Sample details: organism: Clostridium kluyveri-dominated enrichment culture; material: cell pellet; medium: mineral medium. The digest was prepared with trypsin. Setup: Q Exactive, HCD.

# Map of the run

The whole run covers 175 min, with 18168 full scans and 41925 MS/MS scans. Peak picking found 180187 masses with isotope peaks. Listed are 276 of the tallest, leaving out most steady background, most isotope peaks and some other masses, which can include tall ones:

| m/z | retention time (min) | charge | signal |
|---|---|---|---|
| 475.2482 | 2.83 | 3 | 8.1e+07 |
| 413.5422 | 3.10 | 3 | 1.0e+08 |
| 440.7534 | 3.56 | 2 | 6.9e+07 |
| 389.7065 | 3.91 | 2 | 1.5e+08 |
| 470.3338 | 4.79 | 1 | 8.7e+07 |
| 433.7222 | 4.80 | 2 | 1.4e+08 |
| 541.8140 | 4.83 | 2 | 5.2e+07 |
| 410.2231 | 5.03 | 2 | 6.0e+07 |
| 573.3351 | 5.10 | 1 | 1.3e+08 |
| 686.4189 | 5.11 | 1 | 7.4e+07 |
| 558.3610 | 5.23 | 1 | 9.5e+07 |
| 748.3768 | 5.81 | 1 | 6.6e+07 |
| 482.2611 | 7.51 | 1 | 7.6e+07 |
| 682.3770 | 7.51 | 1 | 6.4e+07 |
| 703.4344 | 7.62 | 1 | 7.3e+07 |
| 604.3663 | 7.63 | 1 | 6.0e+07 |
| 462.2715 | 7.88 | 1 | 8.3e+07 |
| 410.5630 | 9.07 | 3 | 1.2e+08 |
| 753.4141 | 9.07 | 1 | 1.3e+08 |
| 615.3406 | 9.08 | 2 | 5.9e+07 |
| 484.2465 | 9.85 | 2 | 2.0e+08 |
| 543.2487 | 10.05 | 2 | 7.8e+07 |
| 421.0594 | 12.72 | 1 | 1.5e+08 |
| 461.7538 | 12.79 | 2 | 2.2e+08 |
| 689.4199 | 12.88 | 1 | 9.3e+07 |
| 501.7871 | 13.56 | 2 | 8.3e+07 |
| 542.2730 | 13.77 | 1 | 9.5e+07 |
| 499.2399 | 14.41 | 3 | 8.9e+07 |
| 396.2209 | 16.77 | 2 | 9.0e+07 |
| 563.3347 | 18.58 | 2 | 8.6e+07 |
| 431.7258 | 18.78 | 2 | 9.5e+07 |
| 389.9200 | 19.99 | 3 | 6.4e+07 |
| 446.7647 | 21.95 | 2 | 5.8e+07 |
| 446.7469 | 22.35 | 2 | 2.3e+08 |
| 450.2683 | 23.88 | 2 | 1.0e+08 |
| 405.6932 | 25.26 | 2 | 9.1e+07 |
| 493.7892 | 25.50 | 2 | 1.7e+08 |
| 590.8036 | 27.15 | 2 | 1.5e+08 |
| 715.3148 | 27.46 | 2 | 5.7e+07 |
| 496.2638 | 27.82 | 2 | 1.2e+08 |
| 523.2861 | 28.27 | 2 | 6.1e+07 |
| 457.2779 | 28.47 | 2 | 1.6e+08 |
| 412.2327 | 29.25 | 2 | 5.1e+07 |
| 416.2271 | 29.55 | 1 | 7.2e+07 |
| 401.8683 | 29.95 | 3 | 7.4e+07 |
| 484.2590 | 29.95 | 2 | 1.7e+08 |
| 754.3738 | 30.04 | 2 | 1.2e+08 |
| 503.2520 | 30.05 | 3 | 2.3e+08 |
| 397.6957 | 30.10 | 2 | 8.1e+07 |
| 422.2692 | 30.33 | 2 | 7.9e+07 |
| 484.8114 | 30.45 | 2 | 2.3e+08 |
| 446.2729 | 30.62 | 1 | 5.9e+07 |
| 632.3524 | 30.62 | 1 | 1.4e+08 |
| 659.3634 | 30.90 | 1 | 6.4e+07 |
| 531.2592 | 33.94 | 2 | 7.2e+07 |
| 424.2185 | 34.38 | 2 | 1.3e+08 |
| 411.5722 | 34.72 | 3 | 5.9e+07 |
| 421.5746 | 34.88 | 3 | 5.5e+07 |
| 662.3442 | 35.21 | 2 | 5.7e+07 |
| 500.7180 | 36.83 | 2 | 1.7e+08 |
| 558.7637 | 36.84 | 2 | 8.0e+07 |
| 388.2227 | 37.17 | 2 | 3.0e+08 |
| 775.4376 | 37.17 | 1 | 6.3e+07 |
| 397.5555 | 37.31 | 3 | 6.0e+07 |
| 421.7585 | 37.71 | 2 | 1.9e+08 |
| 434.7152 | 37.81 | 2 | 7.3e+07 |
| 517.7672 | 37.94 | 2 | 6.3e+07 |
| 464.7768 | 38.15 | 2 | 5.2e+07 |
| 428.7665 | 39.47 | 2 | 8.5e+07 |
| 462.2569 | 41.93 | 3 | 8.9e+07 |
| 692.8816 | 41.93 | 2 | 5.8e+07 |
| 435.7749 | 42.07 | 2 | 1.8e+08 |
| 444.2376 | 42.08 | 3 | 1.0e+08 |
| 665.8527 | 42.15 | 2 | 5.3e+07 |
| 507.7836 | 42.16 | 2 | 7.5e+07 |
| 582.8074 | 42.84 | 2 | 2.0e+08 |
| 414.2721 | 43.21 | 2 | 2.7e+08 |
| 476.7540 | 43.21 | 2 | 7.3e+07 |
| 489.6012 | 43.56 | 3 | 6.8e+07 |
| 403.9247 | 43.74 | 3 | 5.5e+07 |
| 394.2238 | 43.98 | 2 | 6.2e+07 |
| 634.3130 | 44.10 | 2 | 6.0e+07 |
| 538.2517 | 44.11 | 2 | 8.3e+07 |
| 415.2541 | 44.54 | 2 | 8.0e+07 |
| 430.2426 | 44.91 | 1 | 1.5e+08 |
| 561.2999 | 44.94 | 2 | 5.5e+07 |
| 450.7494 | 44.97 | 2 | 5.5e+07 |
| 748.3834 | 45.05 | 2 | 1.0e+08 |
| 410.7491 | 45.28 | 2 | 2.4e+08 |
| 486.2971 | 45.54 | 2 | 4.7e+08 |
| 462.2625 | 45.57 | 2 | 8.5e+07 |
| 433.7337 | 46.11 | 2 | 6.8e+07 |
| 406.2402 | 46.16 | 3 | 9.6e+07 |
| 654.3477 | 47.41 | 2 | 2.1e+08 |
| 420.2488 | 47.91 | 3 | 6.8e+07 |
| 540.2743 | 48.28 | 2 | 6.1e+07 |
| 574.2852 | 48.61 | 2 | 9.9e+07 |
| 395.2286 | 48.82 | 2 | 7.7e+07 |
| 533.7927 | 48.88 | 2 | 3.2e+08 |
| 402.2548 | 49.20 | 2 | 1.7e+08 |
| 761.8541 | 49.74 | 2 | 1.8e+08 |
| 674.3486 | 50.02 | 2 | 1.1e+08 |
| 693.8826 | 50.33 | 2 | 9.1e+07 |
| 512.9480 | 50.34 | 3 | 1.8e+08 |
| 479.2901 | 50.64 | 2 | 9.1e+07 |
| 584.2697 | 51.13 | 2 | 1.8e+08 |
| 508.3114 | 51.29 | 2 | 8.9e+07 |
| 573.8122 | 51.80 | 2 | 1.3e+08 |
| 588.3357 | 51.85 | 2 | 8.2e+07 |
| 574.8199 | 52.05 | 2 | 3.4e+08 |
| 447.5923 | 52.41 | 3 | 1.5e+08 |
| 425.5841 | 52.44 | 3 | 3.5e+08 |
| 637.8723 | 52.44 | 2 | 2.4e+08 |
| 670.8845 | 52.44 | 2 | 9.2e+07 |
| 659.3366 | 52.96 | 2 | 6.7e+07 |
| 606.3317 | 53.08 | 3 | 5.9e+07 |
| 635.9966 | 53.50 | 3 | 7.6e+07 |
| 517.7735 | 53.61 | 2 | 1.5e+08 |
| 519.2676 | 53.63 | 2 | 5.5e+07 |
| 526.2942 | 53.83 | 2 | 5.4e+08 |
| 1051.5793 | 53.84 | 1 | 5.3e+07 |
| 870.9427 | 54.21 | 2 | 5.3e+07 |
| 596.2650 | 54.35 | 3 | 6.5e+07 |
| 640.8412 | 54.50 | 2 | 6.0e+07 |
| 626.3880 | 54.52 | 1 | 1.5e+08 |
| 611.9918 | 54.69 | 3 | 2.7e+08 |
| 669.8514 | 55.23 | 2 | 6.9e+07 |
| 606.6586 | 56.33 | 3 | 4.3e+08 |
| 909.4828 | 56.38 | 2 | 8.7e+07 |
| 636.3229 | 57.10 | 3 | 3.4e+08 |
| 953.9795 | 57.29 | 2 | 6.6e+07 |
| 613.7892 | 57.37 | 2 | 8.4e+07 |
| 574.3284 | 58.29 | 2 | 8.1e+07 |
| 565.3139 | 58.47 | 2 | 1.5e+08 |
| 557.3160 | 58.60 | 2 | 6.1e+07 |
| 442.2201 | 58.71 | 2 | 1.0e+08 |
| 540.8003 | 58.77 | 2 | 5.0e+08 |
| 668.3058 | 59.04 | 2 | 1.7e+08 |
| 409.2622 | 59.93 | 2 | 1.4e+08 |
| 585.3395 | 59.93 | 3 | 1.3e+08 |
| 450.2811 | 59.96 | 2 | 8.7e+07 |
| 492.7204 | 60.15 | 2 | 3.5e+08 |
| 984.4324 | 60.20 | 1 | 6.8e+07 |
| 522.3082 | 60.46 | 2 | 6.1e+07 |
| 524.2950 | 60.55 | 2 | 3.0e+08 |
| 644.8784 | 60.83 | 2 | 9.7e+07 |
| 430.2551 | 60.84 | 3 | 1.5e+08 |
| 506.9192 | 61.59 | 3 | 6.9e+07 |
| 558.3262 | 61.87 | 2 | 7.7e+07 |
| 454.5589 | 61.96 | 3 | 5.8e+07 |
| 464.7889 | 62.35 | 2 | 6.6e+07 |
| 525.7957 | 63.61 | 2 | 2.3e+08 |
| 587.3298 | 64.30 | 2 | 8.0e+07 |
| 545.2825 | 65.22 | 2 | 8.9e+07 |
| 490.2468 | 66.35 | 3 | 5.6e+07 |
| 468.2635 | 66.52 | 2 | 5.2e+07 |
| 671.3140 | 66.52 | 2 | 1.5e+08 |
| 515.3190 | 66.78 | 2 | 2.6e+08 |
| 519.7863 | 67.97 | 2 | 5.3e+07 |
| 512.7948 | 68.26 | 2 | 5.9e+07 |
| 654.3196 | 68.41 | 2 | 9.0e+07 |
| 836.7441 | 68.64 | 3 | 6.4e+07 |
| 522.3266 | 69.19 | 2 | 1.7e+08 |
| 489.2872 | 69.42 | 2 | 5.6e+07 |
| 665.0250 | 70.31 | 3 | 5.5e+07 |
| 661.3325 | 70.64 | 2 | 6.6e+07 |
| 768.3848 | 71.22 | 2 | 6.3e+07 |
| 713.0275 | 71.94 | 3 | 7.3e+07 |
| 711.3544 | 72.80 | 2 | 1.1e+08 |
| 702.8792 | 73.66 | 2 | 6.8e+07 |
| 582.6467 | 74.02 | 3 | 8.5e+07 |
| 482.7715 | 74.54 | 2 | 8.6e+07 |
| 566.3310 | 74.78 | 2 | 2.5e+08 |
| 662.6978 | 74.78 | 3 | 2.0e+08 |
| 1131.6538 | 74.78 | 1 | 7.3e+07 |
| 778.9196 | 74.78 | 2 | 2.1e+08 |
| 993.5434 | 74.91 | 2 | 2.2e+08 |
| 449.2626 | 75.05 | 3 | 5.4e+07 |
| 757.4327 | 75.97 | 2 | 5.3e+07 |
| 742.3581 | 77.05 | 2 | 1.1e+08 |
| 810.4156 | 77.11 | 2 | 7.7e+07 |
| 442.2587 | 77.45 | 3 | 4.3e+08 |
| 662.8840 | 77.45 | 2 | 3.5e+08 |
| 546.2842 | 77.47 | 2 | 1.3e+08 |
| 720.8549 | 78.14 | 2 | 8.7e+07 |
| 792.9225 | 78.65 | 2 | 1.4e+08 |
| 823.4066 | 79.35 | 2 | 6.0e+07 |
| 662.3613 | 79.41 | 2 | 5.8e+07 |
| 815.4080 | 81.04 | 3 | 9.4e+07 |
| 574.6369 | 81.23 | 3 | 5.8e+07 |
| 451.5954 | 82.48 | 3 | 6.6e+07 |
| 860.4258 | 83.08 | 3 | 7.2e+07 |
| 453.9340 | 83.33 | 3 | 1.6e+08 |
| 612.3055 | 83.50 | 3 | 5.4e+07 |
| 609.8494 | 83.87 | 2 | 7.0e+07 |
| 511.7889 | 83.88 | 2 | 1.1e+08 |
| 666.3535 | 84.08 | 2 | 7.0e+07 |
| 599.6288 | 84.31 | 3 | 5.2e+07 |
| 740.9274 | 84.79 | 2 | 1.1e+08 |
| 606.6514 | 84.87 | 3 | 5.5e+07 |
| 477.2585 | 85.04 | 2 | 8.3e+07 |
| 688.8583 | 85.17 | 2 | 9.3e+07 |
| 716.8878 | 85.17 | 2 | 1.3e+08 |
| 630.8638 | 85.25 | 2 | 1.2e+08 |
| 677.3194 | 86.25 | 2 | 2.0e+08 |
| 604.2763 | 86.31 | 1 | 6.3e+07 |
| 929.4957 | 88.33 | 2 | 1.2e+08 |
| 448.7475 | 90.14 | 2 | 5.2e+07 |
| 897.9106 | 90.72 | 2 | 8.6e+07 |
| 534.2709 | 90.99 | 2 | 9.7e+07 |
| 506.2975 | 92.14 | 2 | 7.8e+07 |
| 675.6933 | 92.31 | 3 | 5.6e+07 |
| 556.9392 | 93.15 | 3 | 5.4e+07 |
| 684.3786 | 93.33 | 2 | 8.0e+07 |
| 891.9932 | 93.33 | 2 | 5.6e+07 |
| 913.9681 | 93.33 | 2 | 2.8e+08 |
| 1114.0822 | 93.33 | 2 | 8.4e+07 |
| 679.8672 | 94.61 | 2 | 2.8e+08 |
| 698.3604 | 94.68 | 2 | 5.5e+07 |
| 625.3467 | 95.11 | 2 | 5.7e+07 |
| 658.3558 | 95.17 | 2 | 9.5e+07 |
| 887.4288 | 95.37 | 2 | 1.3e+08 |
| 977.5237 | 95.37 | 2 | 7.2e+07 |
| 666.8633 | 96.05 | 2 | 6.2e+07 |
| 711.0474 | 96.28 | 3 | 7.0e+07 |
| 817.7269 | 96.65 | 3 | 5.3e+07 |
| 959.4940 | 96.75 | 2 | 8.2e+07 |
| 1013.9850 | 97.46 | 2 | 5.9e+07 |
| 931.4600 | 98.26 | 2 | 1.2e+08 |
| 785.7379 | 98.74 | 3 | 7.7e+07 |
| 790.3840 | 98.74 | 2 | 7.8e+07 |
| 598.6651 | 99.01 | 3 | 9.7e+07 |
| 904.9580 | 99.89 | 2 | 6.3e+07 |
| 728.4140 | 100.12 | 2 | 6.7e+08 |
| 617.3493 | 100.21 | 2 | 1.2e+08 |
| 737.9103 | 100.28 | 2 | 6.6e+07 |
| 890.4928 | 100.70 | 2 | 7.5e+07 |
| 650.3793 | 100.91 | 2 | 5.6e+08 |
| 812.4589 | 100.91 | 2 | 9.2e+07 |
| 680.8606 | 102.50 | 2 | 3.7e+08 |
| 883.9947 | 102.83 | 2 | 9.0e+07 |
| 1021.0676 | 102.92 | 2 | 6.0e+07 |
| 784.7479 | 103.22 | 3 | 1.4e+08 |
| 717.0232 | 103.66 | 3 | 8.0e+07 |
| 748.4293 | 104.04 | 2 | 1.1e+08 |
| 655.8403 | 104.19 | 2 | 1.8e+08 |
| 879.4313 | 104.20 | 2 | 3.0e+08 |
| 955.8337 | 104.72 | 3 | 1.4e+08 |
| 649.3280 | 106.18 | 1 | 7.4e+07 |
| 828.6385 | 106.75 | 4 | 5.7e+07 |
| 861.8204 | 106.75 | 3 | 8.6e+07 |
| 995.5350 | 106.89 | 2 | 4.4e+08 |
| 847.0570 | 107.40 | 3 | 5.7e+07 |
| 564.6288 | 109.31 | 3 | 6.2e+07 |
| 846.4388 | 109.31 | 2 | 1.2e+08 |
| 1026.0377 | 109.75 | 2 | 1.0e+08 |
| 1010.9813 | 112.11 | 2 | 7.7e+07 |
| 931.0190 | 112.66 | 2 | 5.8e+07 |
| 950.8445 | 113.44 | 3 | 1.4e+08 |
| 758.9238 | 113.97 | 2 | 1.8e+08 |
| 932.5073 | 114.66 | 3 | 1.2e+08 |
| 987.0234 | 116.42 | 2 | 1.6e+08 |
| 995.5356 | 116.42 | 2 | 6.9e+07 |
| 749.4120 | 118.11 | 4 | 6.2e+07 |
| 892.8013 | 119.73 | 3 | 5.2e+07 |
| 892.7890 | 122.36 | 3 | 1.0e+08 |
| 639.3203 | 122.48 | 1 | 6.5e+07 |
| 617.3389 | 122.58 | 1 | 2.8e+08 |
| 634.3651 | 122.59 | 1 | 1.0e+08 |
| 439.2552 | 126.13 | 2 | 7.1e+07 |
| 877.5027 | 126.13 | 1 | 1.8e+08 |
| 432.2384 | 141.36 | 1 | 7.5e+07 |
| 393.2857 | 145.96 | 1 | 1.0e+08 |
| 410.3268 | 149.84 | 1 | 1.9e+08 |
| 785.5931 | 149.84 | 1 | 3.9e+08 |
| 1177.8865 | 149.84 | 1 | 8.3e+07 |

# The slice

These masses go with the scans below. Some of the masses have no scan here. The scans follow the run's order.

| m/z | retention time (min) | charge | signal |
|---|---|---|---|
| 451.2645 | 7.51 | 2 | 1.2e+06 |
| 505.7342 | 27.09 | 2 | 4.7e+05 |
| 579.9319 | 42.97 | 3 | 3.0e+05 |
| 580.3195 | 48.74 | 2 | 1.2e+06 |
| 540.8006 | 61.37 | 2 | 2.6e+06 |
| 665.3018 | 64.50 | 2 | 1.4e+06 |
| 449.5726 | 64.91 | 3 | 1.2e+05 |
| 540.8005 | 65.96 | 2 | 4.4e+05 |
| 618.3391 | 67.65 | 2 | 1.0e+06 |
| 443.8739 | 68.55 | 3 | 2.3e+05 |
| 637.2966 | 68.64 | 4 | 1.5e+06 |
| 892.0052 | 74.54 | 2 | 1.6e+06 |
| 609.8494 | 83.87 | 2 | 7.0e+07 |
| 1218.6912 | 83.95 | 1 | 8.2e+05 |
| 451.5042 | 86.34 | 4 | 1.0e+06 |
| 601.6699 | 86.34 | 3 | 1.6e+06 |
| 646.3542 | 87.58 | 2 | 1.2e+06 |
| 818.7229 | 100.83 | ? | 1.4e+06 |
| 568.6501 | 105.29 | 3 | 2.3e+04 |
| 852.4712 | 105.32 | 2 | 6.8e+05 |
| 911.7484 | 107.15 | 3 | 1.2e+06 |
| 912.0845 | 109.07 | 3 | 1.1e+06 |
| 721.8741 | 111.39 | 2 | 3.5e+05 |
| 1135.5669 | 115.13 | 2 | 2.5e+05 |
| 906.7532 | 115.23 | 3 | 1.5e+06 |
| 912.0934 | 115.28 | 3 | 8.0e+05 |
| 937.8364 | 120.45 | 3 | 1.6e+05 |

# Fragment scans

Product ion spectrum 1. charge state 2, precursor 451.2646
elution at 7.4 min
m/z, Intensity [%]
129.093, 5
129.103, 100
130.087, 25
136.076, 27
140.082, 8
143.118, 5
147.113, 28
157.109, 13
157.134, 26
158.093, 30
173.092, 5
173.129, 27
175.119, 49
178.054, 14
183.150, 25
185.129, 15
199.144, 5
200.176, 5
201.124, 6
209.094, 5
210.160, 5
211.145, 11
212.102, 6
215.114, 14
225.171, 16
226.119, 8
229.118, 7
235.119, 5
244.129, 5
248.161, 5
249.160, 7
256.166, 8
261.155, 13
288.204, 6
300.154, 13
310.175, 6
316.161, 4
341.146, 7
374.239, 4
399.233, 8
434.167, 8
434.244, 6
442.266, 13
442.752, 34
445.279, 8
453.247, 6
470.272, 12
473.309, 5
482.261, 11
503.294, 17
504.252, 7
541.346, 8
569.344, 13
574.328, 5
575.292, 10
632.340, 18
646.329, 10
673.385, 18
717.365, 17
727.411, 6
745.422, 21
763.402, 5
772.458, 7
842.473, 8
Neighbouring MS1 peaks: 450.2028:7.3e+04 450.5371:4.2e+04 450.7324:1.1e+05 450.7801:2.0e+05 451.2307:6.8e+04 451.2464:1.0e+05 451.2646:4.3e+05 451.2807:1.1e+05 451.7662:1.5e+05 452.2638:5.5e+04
Matches:
1. RIEAVTGR (prob. 99%)
Fragment annotation: 175.12 -> y1; 503.29 -> y5; 632.34 -> y6; 745.42 -> y7; 399.23 -> b3; 470.27 -> b4; 569.34 -> b5; 727.41 -> b7; 157.11 -> y1-H2O; 158.09 -> y1-NH3; 215.11 -> y2-NH3; 316.16 -> y3-NH3; 453.25 -> b4-NH3; 541.35 -> a5; 442.75 -> precursor-NH3++; 300.15 -> int. EAV

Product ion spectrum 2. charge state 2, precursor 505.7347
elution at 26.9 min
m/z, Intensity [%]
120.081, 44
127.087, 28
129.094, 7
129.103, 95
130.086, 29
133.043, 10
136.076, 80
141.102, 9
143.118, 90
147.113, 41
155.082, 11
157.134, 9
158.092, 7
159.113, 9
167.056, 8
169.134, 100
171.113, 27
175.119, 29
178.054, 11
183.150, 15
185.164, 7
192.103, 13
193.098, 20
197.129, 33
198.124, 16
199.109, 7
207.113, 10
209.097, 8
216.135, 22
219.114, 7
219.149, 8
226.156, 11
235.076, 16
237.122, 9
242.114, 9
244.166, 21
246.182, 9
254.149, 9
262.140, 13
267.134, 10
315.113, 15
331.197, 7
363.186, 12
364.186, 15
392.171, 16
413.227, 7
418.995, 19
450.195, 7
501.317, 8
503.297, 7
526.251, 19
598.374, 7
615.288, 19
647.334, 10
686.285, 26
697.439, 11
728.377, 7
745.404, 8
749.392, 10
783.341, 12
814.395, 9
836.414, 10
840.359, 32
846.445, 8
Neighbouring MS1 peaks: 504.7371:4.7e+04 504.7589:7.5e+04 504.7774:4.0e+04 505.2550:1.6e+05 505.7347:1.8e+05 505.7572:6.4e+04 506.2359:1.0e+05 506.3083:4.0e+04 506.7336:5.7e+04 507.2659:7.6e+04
Matches:
1. GIGPC(+57.02)YTDK (prob. 99%)
Fragment annotation: 147.11 -> y1; 262.14 -> y2; 363.19 -> y3; 526.25 -> y4; 686.29 -> y5; 783.34 -> y6; 392.17 -> y6++; 840.36 -> y7; 171.11 -> b2; 129.10 -> y1-H2O; 130.09 -> y1-NH3; 143.12 -> a2; 315.11 -> int. GPC(+57.02); 133.04 -> imm C(cam); 136.08 -> imm Y

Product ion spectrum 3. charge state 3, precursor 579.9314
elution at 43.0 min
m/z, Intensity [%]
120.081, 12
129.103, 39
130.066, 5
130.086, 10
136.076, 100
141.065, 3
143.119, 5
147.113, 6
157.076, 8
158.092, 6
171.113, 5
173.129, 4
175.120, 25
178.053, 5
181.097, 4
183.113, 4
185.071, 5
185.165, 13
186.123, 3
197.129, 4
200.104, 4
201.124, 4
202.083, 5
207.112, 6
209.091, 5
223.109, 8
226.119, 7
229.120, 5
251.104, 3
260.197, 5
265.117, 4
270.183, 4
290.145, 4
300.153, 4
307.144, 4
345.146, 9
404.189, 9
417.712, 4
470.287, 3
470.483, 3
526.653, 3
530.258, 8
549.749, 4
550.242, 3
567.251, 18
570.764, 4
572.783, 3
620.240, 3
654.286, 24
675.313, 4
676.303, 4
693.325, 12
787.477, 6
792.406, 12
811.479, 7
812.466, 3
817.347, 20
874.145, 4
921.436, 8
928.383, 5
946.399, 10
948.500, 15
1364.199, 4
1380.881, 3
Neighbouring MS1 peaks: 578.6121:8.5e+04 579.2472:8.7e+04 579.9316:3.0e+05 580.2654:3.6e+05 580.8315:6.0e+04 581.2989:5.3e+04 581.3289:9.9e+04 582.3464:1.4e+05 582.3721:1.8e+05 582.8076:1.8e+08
Matches:
1. KSNAEYVEYSYNDR (prob. 99%)
Fragment annotation: 175.12 -> y1; 290.15 -> y2; 404.19 -> y3; 567.25 -> y4; 654.29 -> y5; 817.35 -> y6; 946.40 -> y7; 530.26 -> b5; 693.33 -> b6; 921.44 -> b8; 158.09 -> y1-NH3; 928.38 -> y7-H2O; 157.08 -> b3-NH3++; 675.31 -> b6-H2O; 676.30 -> b6-NH3; 201.12 -> int. VE-CO; 202.08 -> int. SN; 223.11 -> int. YS-CO; 229.12 -> int. VE; 251.10 -> int. YS; 136.08 -> imm Y

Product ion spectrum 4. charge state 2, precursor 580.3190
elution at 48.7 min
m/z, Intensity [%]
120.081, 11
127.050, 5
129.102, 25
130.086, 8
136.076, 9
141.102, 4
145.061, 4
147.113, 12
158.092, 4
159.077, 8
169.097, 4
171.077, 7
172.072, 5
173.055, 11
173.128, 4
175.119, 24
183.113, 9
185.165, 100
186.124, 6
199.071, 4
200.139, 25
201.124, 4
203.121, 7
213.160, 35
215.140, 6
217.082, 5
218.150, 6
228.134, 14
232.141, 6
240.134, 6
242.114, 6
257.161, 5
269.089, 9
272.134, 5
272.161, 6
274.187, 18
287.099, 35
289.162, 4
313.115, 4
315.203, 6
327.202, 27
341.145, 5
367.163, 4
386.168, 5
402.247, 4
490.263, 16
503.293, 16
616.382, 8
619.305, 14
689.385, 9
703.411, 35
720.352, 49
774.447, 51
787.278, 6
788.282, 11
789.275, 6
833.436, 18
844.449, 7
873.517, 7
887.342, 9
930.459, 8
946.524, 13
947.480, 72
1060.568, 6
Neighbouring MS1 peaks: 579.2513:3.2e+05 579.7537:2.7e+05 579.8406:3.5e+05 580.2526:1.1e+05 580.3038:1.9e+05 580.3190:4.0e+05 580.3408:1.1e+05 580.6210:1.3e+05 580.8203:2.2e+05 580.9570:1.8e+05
Matches:
1. VINITESEVR (prob. 99%)
Fragment annotation: 175.12 -> y1; 274.19 -> y2; 490.26 -> y4; 619.31 -> y5; 720.35 -> y6; 833.44 -> y7; 947.48 -> y8; 1060.57 -> y9; 213.16 -> b2; 327.20 -> b3; 158.09 -> y1-NH3; 257.16 -> y2-NH3; 930.46 -> y8-NH3; 185.17 -> a2; 199.07 -> int. ES-H2O; 200.14 -> int. IN-CO; 215.14 -> int. IT; 217.08 -> int. ES; 228.13 -> int. IN

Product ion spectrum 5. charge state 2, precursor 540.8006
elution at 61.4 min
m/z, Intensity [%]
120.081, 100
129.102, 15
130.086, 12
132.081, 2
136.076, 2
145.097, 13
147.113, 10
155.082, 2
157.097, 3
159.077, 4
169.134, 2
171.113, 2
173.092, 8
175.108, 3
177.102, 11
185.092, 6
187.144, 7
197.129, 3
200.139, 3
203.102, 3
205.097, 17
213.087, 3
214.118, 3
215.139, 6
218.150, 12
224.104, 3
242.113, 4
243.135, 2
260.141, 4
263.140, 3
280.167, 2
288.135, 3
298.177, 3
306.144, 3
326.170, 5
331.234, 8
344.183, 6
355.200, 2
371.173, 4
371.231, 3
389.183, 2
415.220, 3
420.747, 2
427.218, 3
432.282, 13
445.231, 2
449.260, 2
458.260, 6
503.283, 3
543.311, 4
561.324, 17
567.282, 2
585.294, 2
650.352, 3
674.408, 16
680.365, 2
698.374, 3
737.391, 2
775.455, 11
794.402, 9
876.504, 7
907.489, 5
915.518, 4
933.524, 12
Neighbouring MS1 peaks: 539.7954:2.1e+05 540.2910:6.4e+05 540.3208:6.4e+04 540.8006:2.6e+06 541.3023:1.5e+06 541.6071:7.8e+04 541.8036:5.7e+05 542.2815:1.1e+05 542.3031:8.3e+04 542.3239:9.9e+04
Matches:
1. FGTTIETLAK (prob. 99%)
Fragment annotation: 147.11 -> y1; 218.15 -> y2; 331.23 -> y3; 432.28 -> y4; 561.32 -> y5; 674.41 -> y6; 775.46 -> y7; 876.50 -> y8; 933.52 -> y9; 205.10 -> b2; 306.14 -> b3; 129.10 -> y1-H2O; 130.09 -> y1-NH3; 200.14 -> y2-H2O; 543.31 -> y5-H2O; 915.52 -> y9-H2O; 458.26 -> y9-H2O++; 288.14 -> b3-H2O; 389.18 -> b4-H2O; 177.10 -> a2; 159.08 -> int. GT; 175.11 -> int. TT-CO; 185.09 -> int. TT-H2O; 187.14 -> int. TI-CO; 197.13 -> int. TI-H2O; 203.10 -> int. TT; 215.14 -> int. TI; 243.14 -> int. IE; 326.17 -> int. TIE-H2O; 344.18 -> int. TIE; 415.22 -> int. ETLA; 445.23 -> int. TTIE; 120.08 -> imm F

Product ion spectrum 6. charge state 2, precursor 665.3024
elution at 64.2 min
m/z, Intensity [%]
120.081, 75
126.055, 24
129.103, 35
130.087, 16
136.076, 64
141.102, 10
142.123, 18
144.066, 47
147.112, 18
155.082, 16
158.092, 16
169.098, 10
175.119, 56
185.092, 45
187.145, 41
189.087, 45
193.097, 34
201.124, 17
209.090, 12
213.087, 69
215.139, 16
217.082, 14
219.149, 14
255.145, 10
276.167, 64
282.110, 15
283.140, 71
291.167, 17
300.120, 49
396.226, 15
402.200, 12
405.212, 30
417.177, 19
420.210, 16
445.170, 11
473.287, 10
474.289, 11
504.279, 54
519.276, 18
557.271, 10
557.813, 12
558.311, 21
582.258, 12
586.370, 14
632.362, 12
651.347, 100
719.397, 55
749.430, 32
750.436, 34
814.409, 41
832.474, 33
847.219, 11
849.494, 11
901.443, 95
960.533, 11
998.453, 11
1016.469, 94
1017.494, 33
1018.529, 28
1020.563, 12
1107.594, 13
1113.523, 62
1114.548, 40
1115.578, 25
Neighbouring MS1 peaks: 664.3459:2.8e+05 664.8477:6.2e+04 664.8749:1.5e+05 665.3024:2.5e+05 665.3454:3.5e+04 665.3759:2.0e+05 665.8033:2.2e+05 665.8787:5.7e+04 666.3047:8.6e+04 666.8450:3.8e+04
Matches:
1. DTPDSYFVETR (prob. 99%)
Fragment annotation: 175.12 -> y1; 276.17 -> y2; 405.21 -> y3; 504.28 -> y4; 651.35 -> y5; 814.41 -> y6; 901.44 -> y7; 1016.47 -> y8; 1113.52 -> y9; 557.27 -> y9++; 217.08 -> b2; 158.09 -> y1-NH3; 998.45 -> y8-H2O; 189.09 -> a2; 185.09 -> int. PD-CO; 213.09 -> int. PD; 282.11 -> int. PDS-H2O; 300.12 -> int. PDS; 120.08 -> imm F; 136.08 -> imm Y

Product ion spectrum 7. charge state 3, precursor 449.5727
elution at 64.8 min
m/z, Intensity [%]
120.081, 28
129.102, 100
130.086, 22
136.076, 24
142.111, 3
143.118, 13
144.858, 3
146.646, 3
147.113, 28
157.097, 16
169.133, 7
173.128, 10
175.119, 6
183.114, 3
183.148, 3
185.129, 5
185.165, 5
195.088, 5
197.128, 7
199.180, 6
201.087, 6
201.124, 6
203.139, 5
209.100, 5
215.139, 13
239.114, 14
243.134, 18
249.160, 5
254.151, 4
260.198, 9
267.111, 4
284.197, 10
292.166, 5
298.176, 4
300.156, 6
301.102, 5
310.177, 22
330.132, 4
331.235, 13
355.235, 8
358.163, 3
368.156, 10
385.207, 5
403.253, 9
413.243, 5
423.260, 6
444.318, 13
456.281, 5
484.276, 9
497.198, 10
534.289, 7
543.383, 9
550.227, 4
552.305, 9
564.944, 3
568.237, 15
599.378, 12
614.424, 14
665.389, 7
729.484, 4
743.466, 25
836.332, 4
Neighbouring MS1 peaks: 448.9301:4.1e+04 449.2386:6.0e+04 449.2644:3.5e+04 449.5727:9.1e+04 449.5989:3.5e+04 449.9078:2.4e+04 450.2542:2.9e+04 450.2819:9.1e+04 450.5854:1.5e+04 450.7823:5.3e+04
Matches:
1. THEEALLEIYK as its M+1 isotope (prob. 99%)
Fragment annotation: 147.11 -> y1; 310.18 -> y2; 423.26 -> y3; 552.31 -> y4; 665.39 -> y5; 239.11 -> b2; 368.16 -> b3; 497.20 -> b4; 568.24 -> b5; 129.10 -> y1-H2O; 130.09 -> y1-NH3; 292.17 -> y2-H2O; 534.29 -> y4-H2O; 550.23 -> b5-H2O; 330.13 -> int. EEA; 136.08 -> imm Y

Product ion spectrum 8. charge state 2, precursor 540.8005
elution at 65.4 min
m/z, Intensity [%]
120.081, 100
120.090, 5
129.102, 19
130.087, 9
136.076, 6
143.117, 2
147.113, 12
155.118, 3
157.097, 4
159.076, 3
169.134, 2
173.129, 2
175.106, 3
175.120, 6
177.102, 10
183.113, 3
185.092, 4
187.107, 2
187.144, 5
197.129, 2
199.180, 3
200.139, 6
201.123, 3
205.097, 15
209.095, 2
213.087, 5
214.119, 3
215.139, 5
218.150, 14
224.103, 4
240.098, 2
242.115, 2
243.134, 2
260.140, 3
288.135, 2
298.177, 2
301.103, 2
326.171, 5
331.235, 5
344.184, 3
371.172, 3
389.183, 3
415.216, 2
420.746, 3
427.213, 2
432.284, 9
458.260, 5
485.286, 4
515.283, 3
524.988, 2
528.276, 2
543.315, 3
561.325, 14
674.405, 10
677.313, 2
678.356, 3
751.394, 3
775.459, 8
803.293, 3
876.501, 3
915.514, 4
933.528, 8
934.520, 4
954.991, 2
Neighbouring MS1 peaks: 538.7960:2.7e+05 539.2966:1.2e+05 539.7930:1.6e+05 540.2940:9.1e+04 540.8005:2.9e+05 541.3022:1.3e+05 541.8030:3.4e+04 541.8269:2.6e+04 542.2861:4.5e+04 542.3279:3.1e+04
The same precursor as scan 5, but 4 min later. Shared peaks include scan 5's y2, y3, y4, y5, y6, y7, y8 and y9.
Matches:
1. FGTTIETLAK (prob. 99%)
Fragment annotation: 147.11 -> y1; 218.15 -> y2; 331.24 -> y3; 432.28 -> y4; 561.33 -> y5; 674.41 -> y6; 775.46 -> y7; 876.50 -> y8; 933.53 -> y9; 205.10 -> b2; 129.10 -> y1-H2O; 130.09 -> y1-NH3; 200.14 -> y2-H2O; 201.12 -> y2-NH3; 543.32 -> y5-H2O; 915.51 -> y9-H2O; 458.26 -> y9-H2O++; 288.14 -> b3-H2O; 389.18 -> b4-H2O; 177.10 -> a2; 159.08 -> int. GT; 187.14 -> int. TI-CO; 197.13 -> int. TI-H2O; 215.14 -> int. TI; 243.13 -> int. IE; 326.17 -> int. TIE-H2O; 344.18 -> int. TIE; 120.08 -> imm F

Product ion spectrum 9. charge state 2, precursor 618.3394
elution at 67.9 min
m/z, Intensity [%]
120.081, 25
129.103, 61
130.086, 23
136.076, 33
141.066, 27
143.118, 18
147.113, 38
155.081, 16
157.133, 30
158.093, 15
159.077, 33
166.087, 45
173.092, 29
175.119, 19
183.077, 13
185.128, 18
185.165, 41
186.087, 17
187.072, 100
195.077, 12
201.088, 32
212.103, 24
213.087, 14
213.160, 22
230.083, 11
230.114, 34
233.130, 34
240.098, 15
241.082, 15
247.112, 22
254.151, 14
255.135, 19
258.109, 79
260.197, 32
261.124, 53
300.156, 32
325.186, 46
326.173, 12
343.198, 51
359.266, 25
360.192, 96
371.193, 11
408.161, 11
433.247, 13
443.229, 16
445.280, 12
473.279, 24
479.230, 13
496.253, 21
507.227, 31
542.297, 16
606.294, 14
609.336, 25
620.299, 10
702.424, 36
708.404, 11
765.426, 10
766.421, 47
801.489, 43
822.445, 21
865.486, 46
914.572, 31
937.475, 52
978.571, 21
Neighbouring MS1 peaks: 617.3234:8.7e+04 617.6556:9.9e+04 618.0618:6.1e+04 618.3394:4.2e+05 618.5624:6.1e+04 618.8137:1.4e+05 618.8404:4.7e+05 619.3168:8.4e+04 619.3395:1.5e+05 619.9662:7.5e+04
Matches:
1. AN(+0.98)AIVM(+15.99)PYVIK (prob. 98%)
Fragment annotation: 147.11 -> y1; 260.20 -> y2; 359.27 -> y3; 766.42 -> y6; 865.49 -> y7; 433.25 -> y7++; 978.57 -> y8; 187.07 -> b2; 258.11 -> b3; 371.19 -> b4; 129.10 -> y1-H2O; 130.09 -> y1-NH3; 702.42 -> y6-CH4SO; 801.49 -> y7-CH4SO; 914.57 -> y8-CH4SO; 240.10 -> b3-H2O; 241.08 -> b3-NH3; 159.08 -> a2; 230.11 -> a3; 343.20 -> a4; 609.34 -> precursor-H2O++; 300.16 -> int. N(+0.98)AI; 360.19 -> int. PYV; 408.16 -> int. M(+15.99)PY; 473.28 -> int. PYVI; 507.23 -> int. VM(+15.99)PY; 136.08 -> imm Y

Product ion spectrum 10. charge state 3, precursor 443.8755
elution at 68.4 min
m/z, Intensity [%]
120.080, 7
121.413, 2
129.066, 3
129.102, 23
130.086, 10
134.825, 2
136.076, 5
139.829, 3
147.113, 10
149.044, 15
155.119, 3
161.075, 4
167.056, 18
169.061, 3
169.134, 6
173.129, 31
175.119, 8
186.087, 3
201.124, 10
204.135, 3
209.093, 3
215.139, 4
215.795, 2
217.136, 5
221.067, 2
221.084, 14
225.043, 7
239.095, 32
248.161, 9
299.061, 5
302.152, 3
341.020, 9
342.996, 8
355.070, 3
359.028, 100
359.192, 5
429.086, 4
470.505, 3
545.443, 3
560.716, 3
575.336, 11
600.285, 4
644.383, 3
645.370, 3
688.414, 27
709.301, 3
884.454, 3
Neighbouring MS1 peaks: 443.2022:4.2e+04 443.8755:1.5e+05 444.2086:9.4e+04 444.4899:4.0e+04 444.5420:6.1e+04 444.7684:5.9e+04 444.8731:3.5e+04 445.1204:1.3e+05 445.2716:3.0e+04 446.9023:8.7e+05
Matches: no reliable match

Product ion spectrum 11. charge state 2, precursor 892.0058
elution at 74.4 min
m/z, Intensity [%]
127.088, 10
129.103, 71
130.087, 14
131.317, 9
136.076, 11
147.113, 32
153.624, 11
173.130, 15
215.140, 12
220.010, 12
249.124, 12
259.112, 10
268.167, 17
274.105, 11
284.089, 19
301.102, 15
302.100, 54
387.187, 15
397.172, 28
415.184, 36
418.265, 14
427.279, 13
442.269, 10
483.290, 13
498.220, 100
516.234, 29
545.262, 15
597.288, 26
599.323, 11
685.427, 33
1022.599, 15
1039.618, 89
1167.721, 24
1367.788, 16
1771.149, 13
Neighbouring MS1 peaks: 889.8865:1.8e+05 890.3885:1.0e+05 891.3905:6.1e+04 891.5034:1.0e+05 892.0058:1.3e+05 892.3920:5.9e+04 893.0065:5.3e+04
Matches: unidentified

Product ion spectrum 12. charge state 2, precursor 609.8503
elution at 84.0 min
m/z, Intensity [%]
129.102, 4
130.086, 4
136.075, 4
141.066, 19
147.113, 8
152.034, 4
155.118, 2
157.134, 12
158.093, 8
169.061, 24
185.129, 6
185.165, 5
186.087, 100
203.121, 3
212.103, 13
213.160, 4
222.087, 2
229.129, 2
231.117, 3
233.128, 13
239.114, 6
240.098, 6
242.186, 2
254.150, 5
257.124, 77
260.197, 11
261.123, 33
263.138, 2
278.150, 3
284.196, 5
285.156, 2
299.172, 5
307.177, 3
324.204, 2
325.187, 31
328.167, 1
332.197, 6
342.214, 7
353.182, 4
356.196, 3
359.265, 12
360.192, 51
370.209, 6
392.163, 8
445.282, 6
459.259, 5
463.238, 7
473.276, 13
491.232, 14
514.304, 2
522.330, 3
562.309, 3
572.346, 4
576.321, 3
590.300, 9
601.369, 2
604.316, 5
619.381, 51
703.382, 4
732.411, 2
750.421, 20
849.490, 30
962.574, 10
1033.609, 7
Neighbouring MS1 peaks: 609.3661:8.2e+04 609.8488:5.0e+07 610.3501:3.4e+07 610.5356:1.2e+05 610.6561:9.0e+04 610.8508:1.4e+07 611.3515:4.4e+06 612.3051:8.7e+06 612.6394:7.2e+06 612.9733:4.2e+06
Relative to scan 9, the neutral mass is about 16.98 Da lighter. Shared peaks include scan 9's y1, y2 and y3.
Matches:
1. ANAIVMPYVIK (prob. 99%)
Fragment annotation: 147.11 -> y1; 260.20 -> y2; 359.27 -> y3; 522.33 -> y4; 619.38 -> y5; 750.42 -> y6; 849.49 -> y7; 962.57 -> y8; 1033.61 -> y9; 186.09 -> b2; 257.12 -> b3; 370.21 -> b4; 129.10 -> y1-H2O; 130.09 -> y1-NH3; 242.19 -> y2-H2O; 473.28 -> y8-NH3++; 169.06 -> b2-NH3; 239.11 -> b3-H2O; 240.10 -> b3-NH3; 353.18 -> b4-NH3; 158.09 -> a2; 229.13 -> a3; 342.21 -> a4; 157.13 -> int. AI-CO; 185.13 -> int. AI; 185.17 -> int. IV-CO; 203.12 -> int. VM-CO; 213.16 -> int. IV; 231.12 -> int. VM; 233.13 -> int. PY-CO; 261.12 -> int. PY; 263.14 -> int. YV; 284.20 -> int. AIV; 299.17 -> int. NAI; 328.17 -> int. VMP; 360.19 -> int. PYV; 392.16 -> int. MPY; 491.23 -> int. VMPY; 136.08 -> imm Y

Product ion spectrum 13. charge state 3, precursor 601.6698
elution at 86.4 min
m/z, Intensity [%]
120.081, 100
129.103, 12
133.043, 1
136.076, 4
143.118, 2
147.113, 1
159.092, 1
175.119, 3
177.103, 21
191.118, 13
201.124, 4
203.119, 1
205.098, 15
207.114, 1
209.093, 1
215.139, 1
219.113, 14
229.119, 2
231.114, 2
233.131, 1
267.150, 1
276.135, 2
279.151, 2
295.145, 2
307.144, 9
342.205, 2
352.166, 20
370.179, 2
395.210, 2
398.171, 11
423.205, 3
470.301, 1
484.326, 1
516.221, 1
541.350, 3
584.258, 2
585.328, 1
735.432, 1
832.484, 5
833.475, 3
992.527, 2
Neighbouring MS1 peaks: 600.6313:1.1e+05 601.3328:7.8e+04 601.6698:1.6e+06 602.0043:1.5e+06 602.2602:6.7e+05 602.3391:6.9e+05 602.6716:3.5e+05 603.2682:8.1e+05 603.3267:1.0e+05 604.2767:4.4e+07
Matches:
1. DLKIDIIC(+57.02)PGHGPVLR (prob. 90%)
Fragment annotation: 175.12 -> y1; 484.33 -> y4; 541.35 -> y5; 735.43 -> y7; 832.48 -> y8; 992.53 -> y9; 229.12 -> b2; 470.30 -> b4; 585.33 -> b5; 201.12 -> a2; 133.04 -> imm C(cam)

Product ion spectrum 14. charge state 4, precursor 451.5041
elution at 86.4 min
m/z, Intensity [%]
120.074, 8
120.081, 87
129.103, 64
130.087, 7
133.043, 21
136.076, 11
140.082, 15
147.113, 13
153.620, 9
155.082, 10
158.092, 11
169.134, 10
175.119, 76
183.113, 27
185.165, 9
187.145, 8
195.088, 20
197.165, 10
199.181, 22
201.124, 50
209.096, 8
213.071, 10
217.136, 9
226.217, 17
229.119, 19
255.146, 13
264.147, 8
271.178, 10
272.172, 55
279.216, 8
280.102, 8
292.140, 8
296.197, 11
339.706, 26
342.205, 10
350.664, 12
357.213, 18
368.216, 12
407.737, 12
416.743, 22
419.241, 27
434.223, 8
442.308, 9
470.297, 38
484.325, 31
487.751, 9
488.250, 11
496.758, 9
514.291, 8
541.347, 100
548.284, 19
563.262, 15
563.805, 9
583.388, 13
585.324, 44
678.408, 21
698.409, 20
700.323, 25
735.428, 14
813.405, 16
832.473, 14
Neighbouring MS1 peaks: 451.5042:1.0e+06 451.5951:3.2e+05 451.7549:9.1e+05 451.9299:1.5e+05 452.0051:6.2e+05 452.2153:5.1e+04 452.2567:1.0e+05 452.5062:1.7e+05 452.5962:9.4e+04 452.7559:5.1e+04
The same neutral mass as scan 13, at another charge and at about the same time. Recurring here: that scan's b2, b4, b5, y1, y4, y5, y7 and y8.
Matches:
1. DLKIDIIC(+57.02)PGHGPVLR (prob. 99%)
Fragment annotation: 175.12 -> y1; 484.33 -> y4; 541.35 -> y5; 271.18 -> y5++; 678.41 -> y6; 339.71 -> y6++; 735.43 -> y7; 368.22 -> y7++; 832.47 -> y8; 416.74 -> y8++; 496.76 -> y9++; 229.12 -> b2; 357.21 -> b3; 470.30 -> b4; 585.32 -> b5; 698.41 -> b6; 158.09 -> y1-NH3; 488.25 -> y9-NH3++; 201.12 -> a2; 155.08 -> int. PG; 195.09 -> int. GH; 292.14 -> int. PGH; 342.21 -> int. IDI; 133.04 -> imm C(cam)

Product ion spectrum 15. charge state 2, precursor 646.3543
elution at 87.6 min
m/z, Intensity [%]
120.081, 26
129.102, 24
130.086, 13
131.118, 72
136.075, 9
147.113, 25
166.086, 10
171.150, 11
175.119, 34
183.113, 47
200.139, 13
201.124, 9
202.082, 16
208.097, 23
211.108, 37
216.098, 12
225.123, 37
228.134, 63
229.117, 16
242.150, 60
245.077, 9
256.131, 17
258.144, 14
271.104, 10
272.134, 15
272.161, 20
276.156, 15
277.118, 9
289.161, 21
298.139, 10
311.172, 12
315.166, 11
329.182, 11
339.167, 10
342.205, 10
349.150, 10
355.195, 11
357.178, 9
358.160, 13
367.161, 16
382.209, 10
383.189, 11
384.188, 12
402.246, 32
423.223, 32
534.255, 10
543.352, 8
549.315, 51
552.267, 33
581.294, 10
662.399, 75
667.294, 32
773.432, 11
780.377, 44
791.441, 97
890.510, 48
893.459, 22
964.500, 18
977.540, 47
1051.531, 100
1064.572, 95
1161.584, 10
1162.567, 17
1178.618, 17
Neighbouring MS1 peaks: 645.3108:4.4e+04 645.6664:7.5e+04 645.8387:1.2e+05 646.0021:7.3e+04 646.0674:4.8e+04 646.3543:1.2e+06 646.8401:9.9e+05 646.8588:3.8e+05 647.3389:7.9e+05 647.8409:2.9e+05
Matches:
1. LNSSVELFLNR (prob. 99%)
Fragment annotation: 175.12 -> y1; 289.16 -> y2; 402.25 -> y3; 549.32 -> y4; 662.40 -> y5; 791.44 -> y6; 890.51 -> y7; 977.54 -> y8; 1064.57 -> y9; 1178.62 -> y10; 228.13 -> b2; 315.17 -> b3; 272.13 -> y2-NH3; 773.43 -> y6-H2O; 1161.58 -> y10-NH3; 581.29 -> y10-NH3++; 211.11 -> b2-NH3; 298.14 -> b3-NH3; 384.19 -> b4-H2O; 200.14 -> a2; 201.12 -> int. VE-CO; 202.08 -> int. NS; 229.12 -> int. VE; 342.21 -> int. VEL; 120.08 -> imm F

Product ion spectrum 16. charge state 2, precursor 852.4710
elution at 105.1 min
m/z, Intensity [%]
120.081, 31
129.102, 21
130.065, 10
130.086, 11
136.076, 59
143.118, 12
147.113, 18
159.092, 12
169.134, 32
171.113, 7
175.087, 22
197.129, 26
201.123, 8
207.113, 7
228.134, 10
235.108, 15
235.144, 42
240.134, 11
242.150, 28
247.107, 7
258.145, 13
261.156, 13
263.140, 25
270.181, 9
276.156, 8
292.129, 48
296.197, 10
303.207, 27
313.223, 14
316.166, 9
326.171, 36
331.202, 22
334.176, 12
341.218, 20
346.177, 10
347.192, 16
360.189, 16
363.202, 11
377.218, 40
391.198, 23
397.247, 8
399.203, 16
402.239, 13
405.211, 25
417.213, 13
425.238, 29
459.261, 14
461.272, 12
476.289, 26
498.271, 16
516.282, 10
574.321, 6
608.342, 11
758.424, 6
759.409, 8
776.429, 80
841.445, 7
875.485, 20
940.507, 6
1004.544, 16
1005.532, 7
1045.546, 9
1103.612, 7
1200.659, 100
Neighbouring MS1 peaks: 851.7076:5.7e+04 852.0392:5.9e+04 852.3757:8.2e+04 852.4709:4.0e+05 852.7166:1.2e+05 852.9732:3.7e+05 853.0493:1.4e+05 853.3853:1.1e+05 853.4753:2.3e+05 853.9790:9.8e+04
Matches:
1. VYAGLPVEVPAFTVNK (prob. 99%)
Fragment annotation: 147.11 -> y1; 261.16 -> y2; 461.27 -> y4; 608.34 -> y5; 776.43 -> y7; 1004.54 -> y9; 1103.61 -> y10; 1200.66 -> y11; 263.14 -> b2; 334.18 -> b3; 391.20 -> b4; 129.10 -> y1-H2O; 130.09 -> y1-NH3; 758.42 -> y7-H2O; 759.41 -> y7-NH3; 316.17 -> b3-H2O; 235.14 -> a2; 363.20 -> a4; 143.12 -> int. GL-CO; 169.13 -> int. PV-CO; 171.11 -> int. GL; 197.13 -> int. PV; 201.12 -> int. TV; 207.11 -> int. YA-CO; 235.11 -> int. YA; 242.15 -> int. AGL; 292.13 -> int. YAG; 326.17 -> int. PVE; 405.21 -> int. YAGL; 417.21 -> int. PAFT; 425.24 -> int. PVEV; 516.28 -> int. PAFTV; 120.08 -> imm F; 136.08 -> imm Y

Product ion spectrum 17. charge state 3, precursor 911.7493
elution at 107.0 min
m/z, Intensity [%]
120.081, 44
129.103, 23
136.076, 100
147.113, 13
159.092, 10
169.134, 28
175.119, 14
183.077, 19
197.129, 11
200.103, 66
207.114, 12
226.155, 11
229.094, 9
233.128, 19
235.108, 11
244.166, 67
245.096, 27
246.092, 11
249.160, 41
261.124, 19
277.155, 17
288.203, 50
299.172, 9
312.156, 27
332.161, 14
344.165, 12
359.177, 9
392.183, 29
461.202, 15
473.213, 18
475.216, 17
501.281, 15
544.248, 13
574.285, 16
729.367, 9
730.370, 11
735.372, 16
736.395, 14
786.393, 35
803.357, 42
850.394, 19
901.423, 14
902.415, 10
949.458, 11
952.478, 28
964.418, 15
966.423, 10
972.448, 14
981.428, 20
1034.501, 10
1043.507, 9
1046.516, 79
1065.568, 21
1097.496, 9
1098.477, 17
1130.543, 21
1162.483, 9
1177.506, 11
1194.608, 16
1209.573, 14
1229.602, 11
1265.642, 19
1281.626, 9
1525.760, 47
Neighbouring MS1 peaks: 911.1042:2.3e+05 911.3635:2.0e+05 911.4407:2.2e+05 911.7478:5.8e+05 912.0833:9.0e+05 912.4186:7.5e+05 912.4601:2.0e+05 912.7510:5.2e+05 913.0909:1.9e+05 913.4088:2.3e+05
Matches:
1. LYDFINDNPM(+15.99)VEGYPVDYVNDPK (prob. 90%)
Fragment annotation: 147.11 -> y1; 244.17 -> y2; 735.37 -> y6; 850.39 -> y7; 949.46 -> y8; 1046.52 -> y9; 1209.57 -> y10; 277.16 -> b2; 392.18 -> b3; 129.10 -> y1-H2O; 226.16 -> y2-H2O; 249.16 -> a2; 312.16 -> int. PVD; 344.17 -> int. PM(+15.99)V; 475.22 -> int. YPVD; 574.29 -> int. PVDYV; 120.08 -> imm F; 136.08 -> imm Y

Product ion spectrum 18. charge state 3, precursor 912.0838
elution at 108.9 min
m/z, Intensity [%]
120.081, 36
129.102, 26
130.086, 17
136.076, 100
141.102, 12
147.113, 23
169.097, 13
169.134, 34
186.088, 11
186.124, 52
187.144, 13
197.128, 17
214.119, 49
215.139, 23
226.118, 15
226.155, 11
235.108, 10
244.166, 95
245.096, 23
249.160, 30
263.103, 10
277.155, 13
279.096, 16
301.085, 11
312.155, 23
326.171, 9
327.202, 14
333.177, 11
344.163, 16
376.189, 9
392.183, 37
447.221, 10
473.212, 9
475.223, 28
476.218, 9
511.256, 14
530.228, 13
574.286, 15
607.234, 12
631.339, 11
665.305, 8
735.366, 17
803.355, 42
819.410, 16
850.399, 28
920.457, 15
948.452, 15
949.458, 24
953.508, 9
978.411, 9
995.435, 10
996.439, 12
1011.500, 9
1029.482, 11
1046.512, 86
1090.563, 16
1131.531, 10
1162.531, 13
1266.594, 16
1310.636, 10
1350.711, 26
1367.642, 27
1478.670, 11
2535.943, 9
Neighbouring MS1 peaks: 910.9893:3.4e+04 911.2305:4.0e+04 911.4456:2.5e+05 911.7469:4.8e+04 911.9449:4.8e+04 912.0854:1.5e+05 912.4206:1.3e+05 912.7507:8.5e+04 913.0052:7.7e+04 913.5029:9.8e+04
Matches:
1. LYDFINDNPM(+15.99)VEGYPVDYVNDPK as its M+1 isotope (prob. 80%)
2. LYDFINDN(+0.98)PM(+15.99)VEGYPVDYVNDPK (prob. 5%)
The extra dalton could be deamidation or an isotope peak.
Fragment annotation, taking the likeliest candidate: 147.11 -> y1; 244.17 -> y2; 735.37 -> y6; 850.40 -> y7; 949.46 -> y8; 1046.51 -> y9; 1266.59 -> y11; 277.16 -> b2; 392.18 -> b3; 995.44 -> b8; 129.10 -> y1-H2O; 130.09 -> y1-NH3; 226.16 -> y2-H2O; 1029.48 -> y9-NH3; 1162.53 -> y20-H2O++; 978.41 -> b8-NH3; 249.16 -> a2; 169.13 -> int. PV-CO; 186.12 -> int. VN-CO; 197.13 -> int. PV; 214.12 -> int. VN; 235.11 -> int. DF-CO; 245.10 -> int. PM(+15.99); 263.10 -> int. DF; 279.10 -> int. YD; 312.16 -> int. PVD; 344.16 -> int. PM(+15.99)V; 376.19 -> int. DFI; 530.23 -> int. PM(+15.99)VEG; 574.29 -> int. PVDYV; 120.08 -> imm F; 136.08 -> imm Y; 996.44 -> b8 isotope

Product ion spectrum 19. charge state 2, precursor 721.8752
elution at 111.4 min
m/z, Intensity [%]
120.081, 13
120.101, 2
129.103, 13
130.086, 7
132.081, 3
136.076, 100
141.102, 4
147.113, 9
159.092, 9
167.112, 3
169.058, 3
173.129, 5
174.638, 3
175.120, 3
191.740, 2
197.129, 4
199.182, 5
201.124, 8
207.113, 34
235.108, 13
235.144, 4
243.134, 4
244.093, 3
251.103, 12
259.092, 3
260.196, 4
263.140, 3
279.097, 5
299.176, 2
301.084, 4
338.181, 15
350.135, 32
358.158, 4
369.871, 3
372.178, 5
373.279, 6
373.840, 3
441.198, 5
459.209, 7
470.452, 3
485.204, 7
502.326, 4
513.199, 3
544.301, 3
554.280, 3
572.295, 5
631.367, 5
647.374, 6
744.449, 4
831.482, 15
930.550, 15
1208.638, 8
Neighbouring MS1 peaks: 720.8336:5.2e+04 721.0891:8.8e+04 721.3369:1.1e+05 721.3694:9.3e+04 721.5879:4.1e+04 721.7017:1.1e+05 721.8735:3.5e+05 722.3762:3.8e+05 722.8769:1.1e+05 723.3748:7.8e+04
Matches:
1. YADYVSLEELLK (prob. 99%)
Fragment annotation: 147.11 -> y1; 260.20 -> y2; 373.28 -> y3; 502.33 -> y4; 631.37 -> y5; 744.45 -> y6; 831.48 -> y7; 930.55 -> y8; 1208.64 -> y10; 235.11 -> b2; 350.14 -> b3; 513.20 -> b4; 129.10 -> y1-H2O; 130.09 -> y1-NH3; 207.11 -> a2; 485.20 -> a4; 173.13 -> int. SL-CO; 201.12 -> int. SL; 235.14 -> int. YV-CO; 243.13 -> int. LE; 251.10 -> int. DY-CO; 259.09 -> int. EE; 263.14 -> int. YV; 279.10 -> int. DY; 372.18 -> int. LEE; 459.21 -> int. SLEE; 136.08 -> imm Y

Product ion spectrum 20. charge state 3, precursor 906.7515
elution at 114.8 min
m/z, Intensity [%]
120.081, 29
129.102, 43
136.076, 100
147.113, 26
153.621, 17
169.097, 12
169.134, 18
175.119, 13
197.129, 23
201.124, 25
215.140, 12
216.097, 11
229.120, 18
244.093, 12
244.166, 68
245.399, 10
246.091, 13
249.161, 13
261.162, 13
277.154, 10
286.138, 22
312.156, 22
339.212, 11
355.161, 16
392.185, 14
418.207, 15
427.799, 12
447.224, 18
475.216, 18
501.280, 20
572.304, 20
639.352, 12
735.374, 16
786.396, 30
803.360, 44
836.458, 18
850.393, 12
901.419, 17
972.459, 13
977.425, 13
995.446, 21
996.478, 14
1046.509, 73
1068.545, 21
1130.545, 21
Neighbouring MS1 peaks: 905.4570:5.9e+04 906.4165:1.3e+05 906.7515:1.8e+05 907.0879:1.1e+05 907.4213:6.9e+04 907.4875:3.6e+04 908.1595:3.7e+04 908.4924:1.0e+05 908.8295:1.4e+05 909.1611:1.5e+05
Matches:
1. LYDFINDNPMVEGYPVDYVNDPK as its M+1 isotope (prob. 90%)
Fragment annotation: 147.11 -> y1; 244.17 -> y2; 572.30 -> y5; 735.37 -> y6; 850.39 -> y7; 1046.51 -> y9; 277.15 -> b2; 392.19 -> b3; 995.45 -> b8; 129.10 -> y1-H2O; 249.16 -> a2; 169.13 -> int. PV-CO; 197.13 -> int. PV; 201.12 -> int. VE-CO; 229.12 -> int. VE; 286.14 -> int. VEG; 312.16 -> int. PVD; 475.22 -> int. YPVD; 120.08 -> imm F; 136.08 -> imm Y

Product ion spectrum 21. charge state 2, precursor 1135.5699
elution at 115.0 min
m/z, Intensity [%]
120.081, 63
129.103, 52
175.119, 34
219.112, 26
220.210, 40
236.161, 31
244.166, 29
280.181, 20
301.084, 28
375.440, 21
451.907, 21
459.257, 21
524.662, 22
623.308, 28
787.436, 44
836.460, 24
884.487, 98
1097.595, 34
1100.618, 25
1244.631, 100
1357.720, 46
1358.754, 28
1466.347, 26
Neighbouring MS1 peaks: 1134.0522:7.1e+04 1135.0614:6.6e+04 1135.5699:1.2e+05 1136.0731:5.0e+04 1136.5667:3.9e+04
Matches:
1. SGISSFDAFISC(+57.02)LPAGTVSGAPK as its M+1 isotope (prob. 90%)
Fragment annotation: 244.17 -> y2; 459.26 -> y5; 787.44 -> y9; 884.49 -> y10; 1244.63 -> y13; 1357.72 -> y14; 129.10 -> y1-H2O; 219.11 -> int. AF; 120.08 -> imm F

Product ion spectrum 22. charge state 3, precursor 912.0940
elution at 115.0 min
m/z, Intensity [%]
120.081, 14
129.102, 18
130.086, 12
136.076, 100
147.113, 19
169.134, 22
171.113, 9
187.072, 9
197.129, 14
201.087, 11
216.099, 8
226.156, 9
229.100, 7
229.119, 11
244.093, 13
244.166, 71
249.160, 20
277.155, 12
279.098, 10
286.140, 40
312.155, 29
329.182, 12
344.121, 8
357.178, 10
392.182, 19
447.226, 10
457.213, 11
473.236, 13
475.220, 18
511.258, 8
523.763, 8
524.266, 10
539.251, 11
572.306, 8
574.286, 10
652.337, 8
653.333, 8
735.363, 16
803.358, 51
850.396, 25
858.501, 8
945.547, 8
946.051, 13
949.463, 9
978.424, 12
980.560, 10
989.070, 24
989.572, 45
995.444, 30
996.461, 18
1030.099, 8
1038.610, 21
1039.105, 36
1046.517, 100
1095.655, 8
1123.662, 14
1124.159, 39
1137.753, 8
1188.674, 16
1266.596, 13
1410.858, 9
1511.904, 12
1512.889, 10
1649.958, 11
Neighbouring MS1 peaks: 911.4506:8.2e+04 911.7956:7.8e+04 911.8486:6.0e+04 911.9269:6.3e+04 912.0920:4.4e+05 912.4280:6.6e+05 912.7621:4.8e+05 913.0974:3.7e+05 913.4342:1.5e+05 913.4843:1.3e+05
Matches:
1. LYDFINDNPM(+15.99)VEGYPVDYVNDPK as its M+1 isotope (prob. 90%)
Fragment annotation: 147.11 -> y1; 244.17 -> y2; 473.24 -> y4; 572.31 -> y5; 735.36 -> y6; 850.40 -> y7; 949.46 -> y8; 1046.52 -> y9; 523.76 -> y9++; 1266.60 -> y11; 277.16 -> b2; 392.18 -> b3; 539.25 -> b4; 652.34 -> b5; 995.44 -> b8; 129.10 -> y1-H2O; 130.09 -> y1-NH3; 226.16 -> y2-H2O; 978.42 -> b8-NH3; 249.16 -> a2; 511.26 -> a4; 169.13 -> int. PV-CO; 187.07 -> int. EG; 197.13 -> int. PV; 229.12 -> int. VE; 279.10 -> int. YD; 286.14 -> int. VEG; 312.16 -> int. PVD; 344.12 -> int. NDN; 475.22 -> int. YPVD; 574.29 -> int. PVDYV; 120.08 -> imm F; 136.08 -> imm Y; 524.27 -> y9++ isotope

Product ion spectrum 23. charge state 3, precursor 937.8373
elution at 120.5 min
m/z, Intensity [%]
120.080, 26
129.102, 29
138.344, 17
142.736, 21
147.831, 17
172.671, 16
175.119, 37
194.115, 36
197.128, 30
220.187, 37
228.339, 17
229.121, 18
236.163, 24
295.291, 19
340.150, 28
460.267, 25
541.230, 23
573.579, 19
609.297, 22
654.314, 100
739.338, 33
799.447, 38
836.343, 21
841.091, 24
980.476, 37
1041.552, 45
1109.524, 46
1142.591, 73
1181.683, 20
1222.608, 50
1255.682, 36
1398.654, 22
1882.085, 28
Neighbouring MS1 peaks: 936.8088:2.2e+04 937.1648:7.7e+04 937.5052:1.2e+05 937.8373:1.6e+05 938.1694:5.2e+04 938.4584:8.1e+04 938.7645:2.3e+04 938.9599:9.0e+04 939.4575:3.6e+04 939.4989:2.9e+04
Matches:
1. IADSSLAAAVSNAGGVGIITGNAPLEWVR as its M+2 isotope (prob. 60%)
Fragment annotation: 175.12 -> y1; 460.27 -> y3; 799.45 -> y6; 1041.55 -> y9; 1142.59 -> y10; 1255.68 -> y11

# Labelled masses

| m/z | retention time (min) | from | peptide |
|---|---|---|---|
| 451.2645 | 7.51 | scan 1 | RIEAVTGR |
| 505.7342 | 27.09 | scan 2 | GIGPC(+57.02)YTDK |
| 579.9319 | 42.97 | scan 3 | KSNAEYVEYSYNDR |
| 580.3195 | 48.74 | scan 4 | VINITESEVR |
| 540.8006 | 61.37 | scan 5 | FGTTIETLAK |
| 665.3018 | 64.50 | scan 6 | DTPDSYFVETR |
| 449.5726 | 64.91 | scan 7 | THEEALLEIYK as its M+1 isotope |
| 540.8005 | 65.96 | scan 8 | FGTTIETLAK |
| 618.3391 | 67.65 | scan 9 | AN(+0.98)AIVM(+15.99)PYVIK |
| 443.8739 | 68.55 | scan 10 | no label |
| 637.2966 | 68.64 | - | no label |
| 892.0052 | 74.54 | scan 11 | no label |
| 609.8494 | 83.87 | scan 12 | ANAIVMPYVIK |
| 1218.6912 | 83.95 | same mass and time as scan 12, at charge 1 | ANAIVMPYVIK |
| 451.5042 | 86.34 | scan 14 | DLKIDIIC(+57.02)PGHGPVLR |
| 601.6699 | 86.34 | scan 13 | DLKIDIIC(+57.02)PGHGPVLR |
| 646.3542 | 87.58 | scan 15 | LNSSVELFLNR |
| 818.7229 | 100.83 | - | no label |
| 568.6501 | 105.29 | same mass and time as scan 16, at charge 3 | VYAGLPVEVPAFTVNK |
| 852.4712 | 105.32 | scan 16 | VYAGLPVEVPAFTVNK |
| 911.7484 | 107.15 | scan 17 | LYDFINDNPM(+15.99)VEGYPVDYVNDPK |
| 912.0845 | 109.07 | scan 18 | LYDFINDNPM(+15.99)VEGYPVDYVNDPK as its M+1 isotope (uncertain) |
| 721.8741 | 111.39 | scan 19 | YADYVSLEELLK |
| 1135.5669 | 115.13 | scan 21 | SGISSFDAFISC(+57.02)LPAGTVSGAPK as its M+1 isotope |
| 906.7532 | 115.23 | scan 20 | LYDFINDNPMVEGYPVDYVNDPK as its M+1 isotope |
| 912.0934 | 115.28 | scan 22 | LYDFINDNPM(+15.99)VEGYPVDYVNDPK as its M+1 isotope |
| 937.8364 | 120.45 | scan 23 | IADSSLAAAVSNAGGVGIITGNAPLEWVR as its M+2 isotope (uncertain) |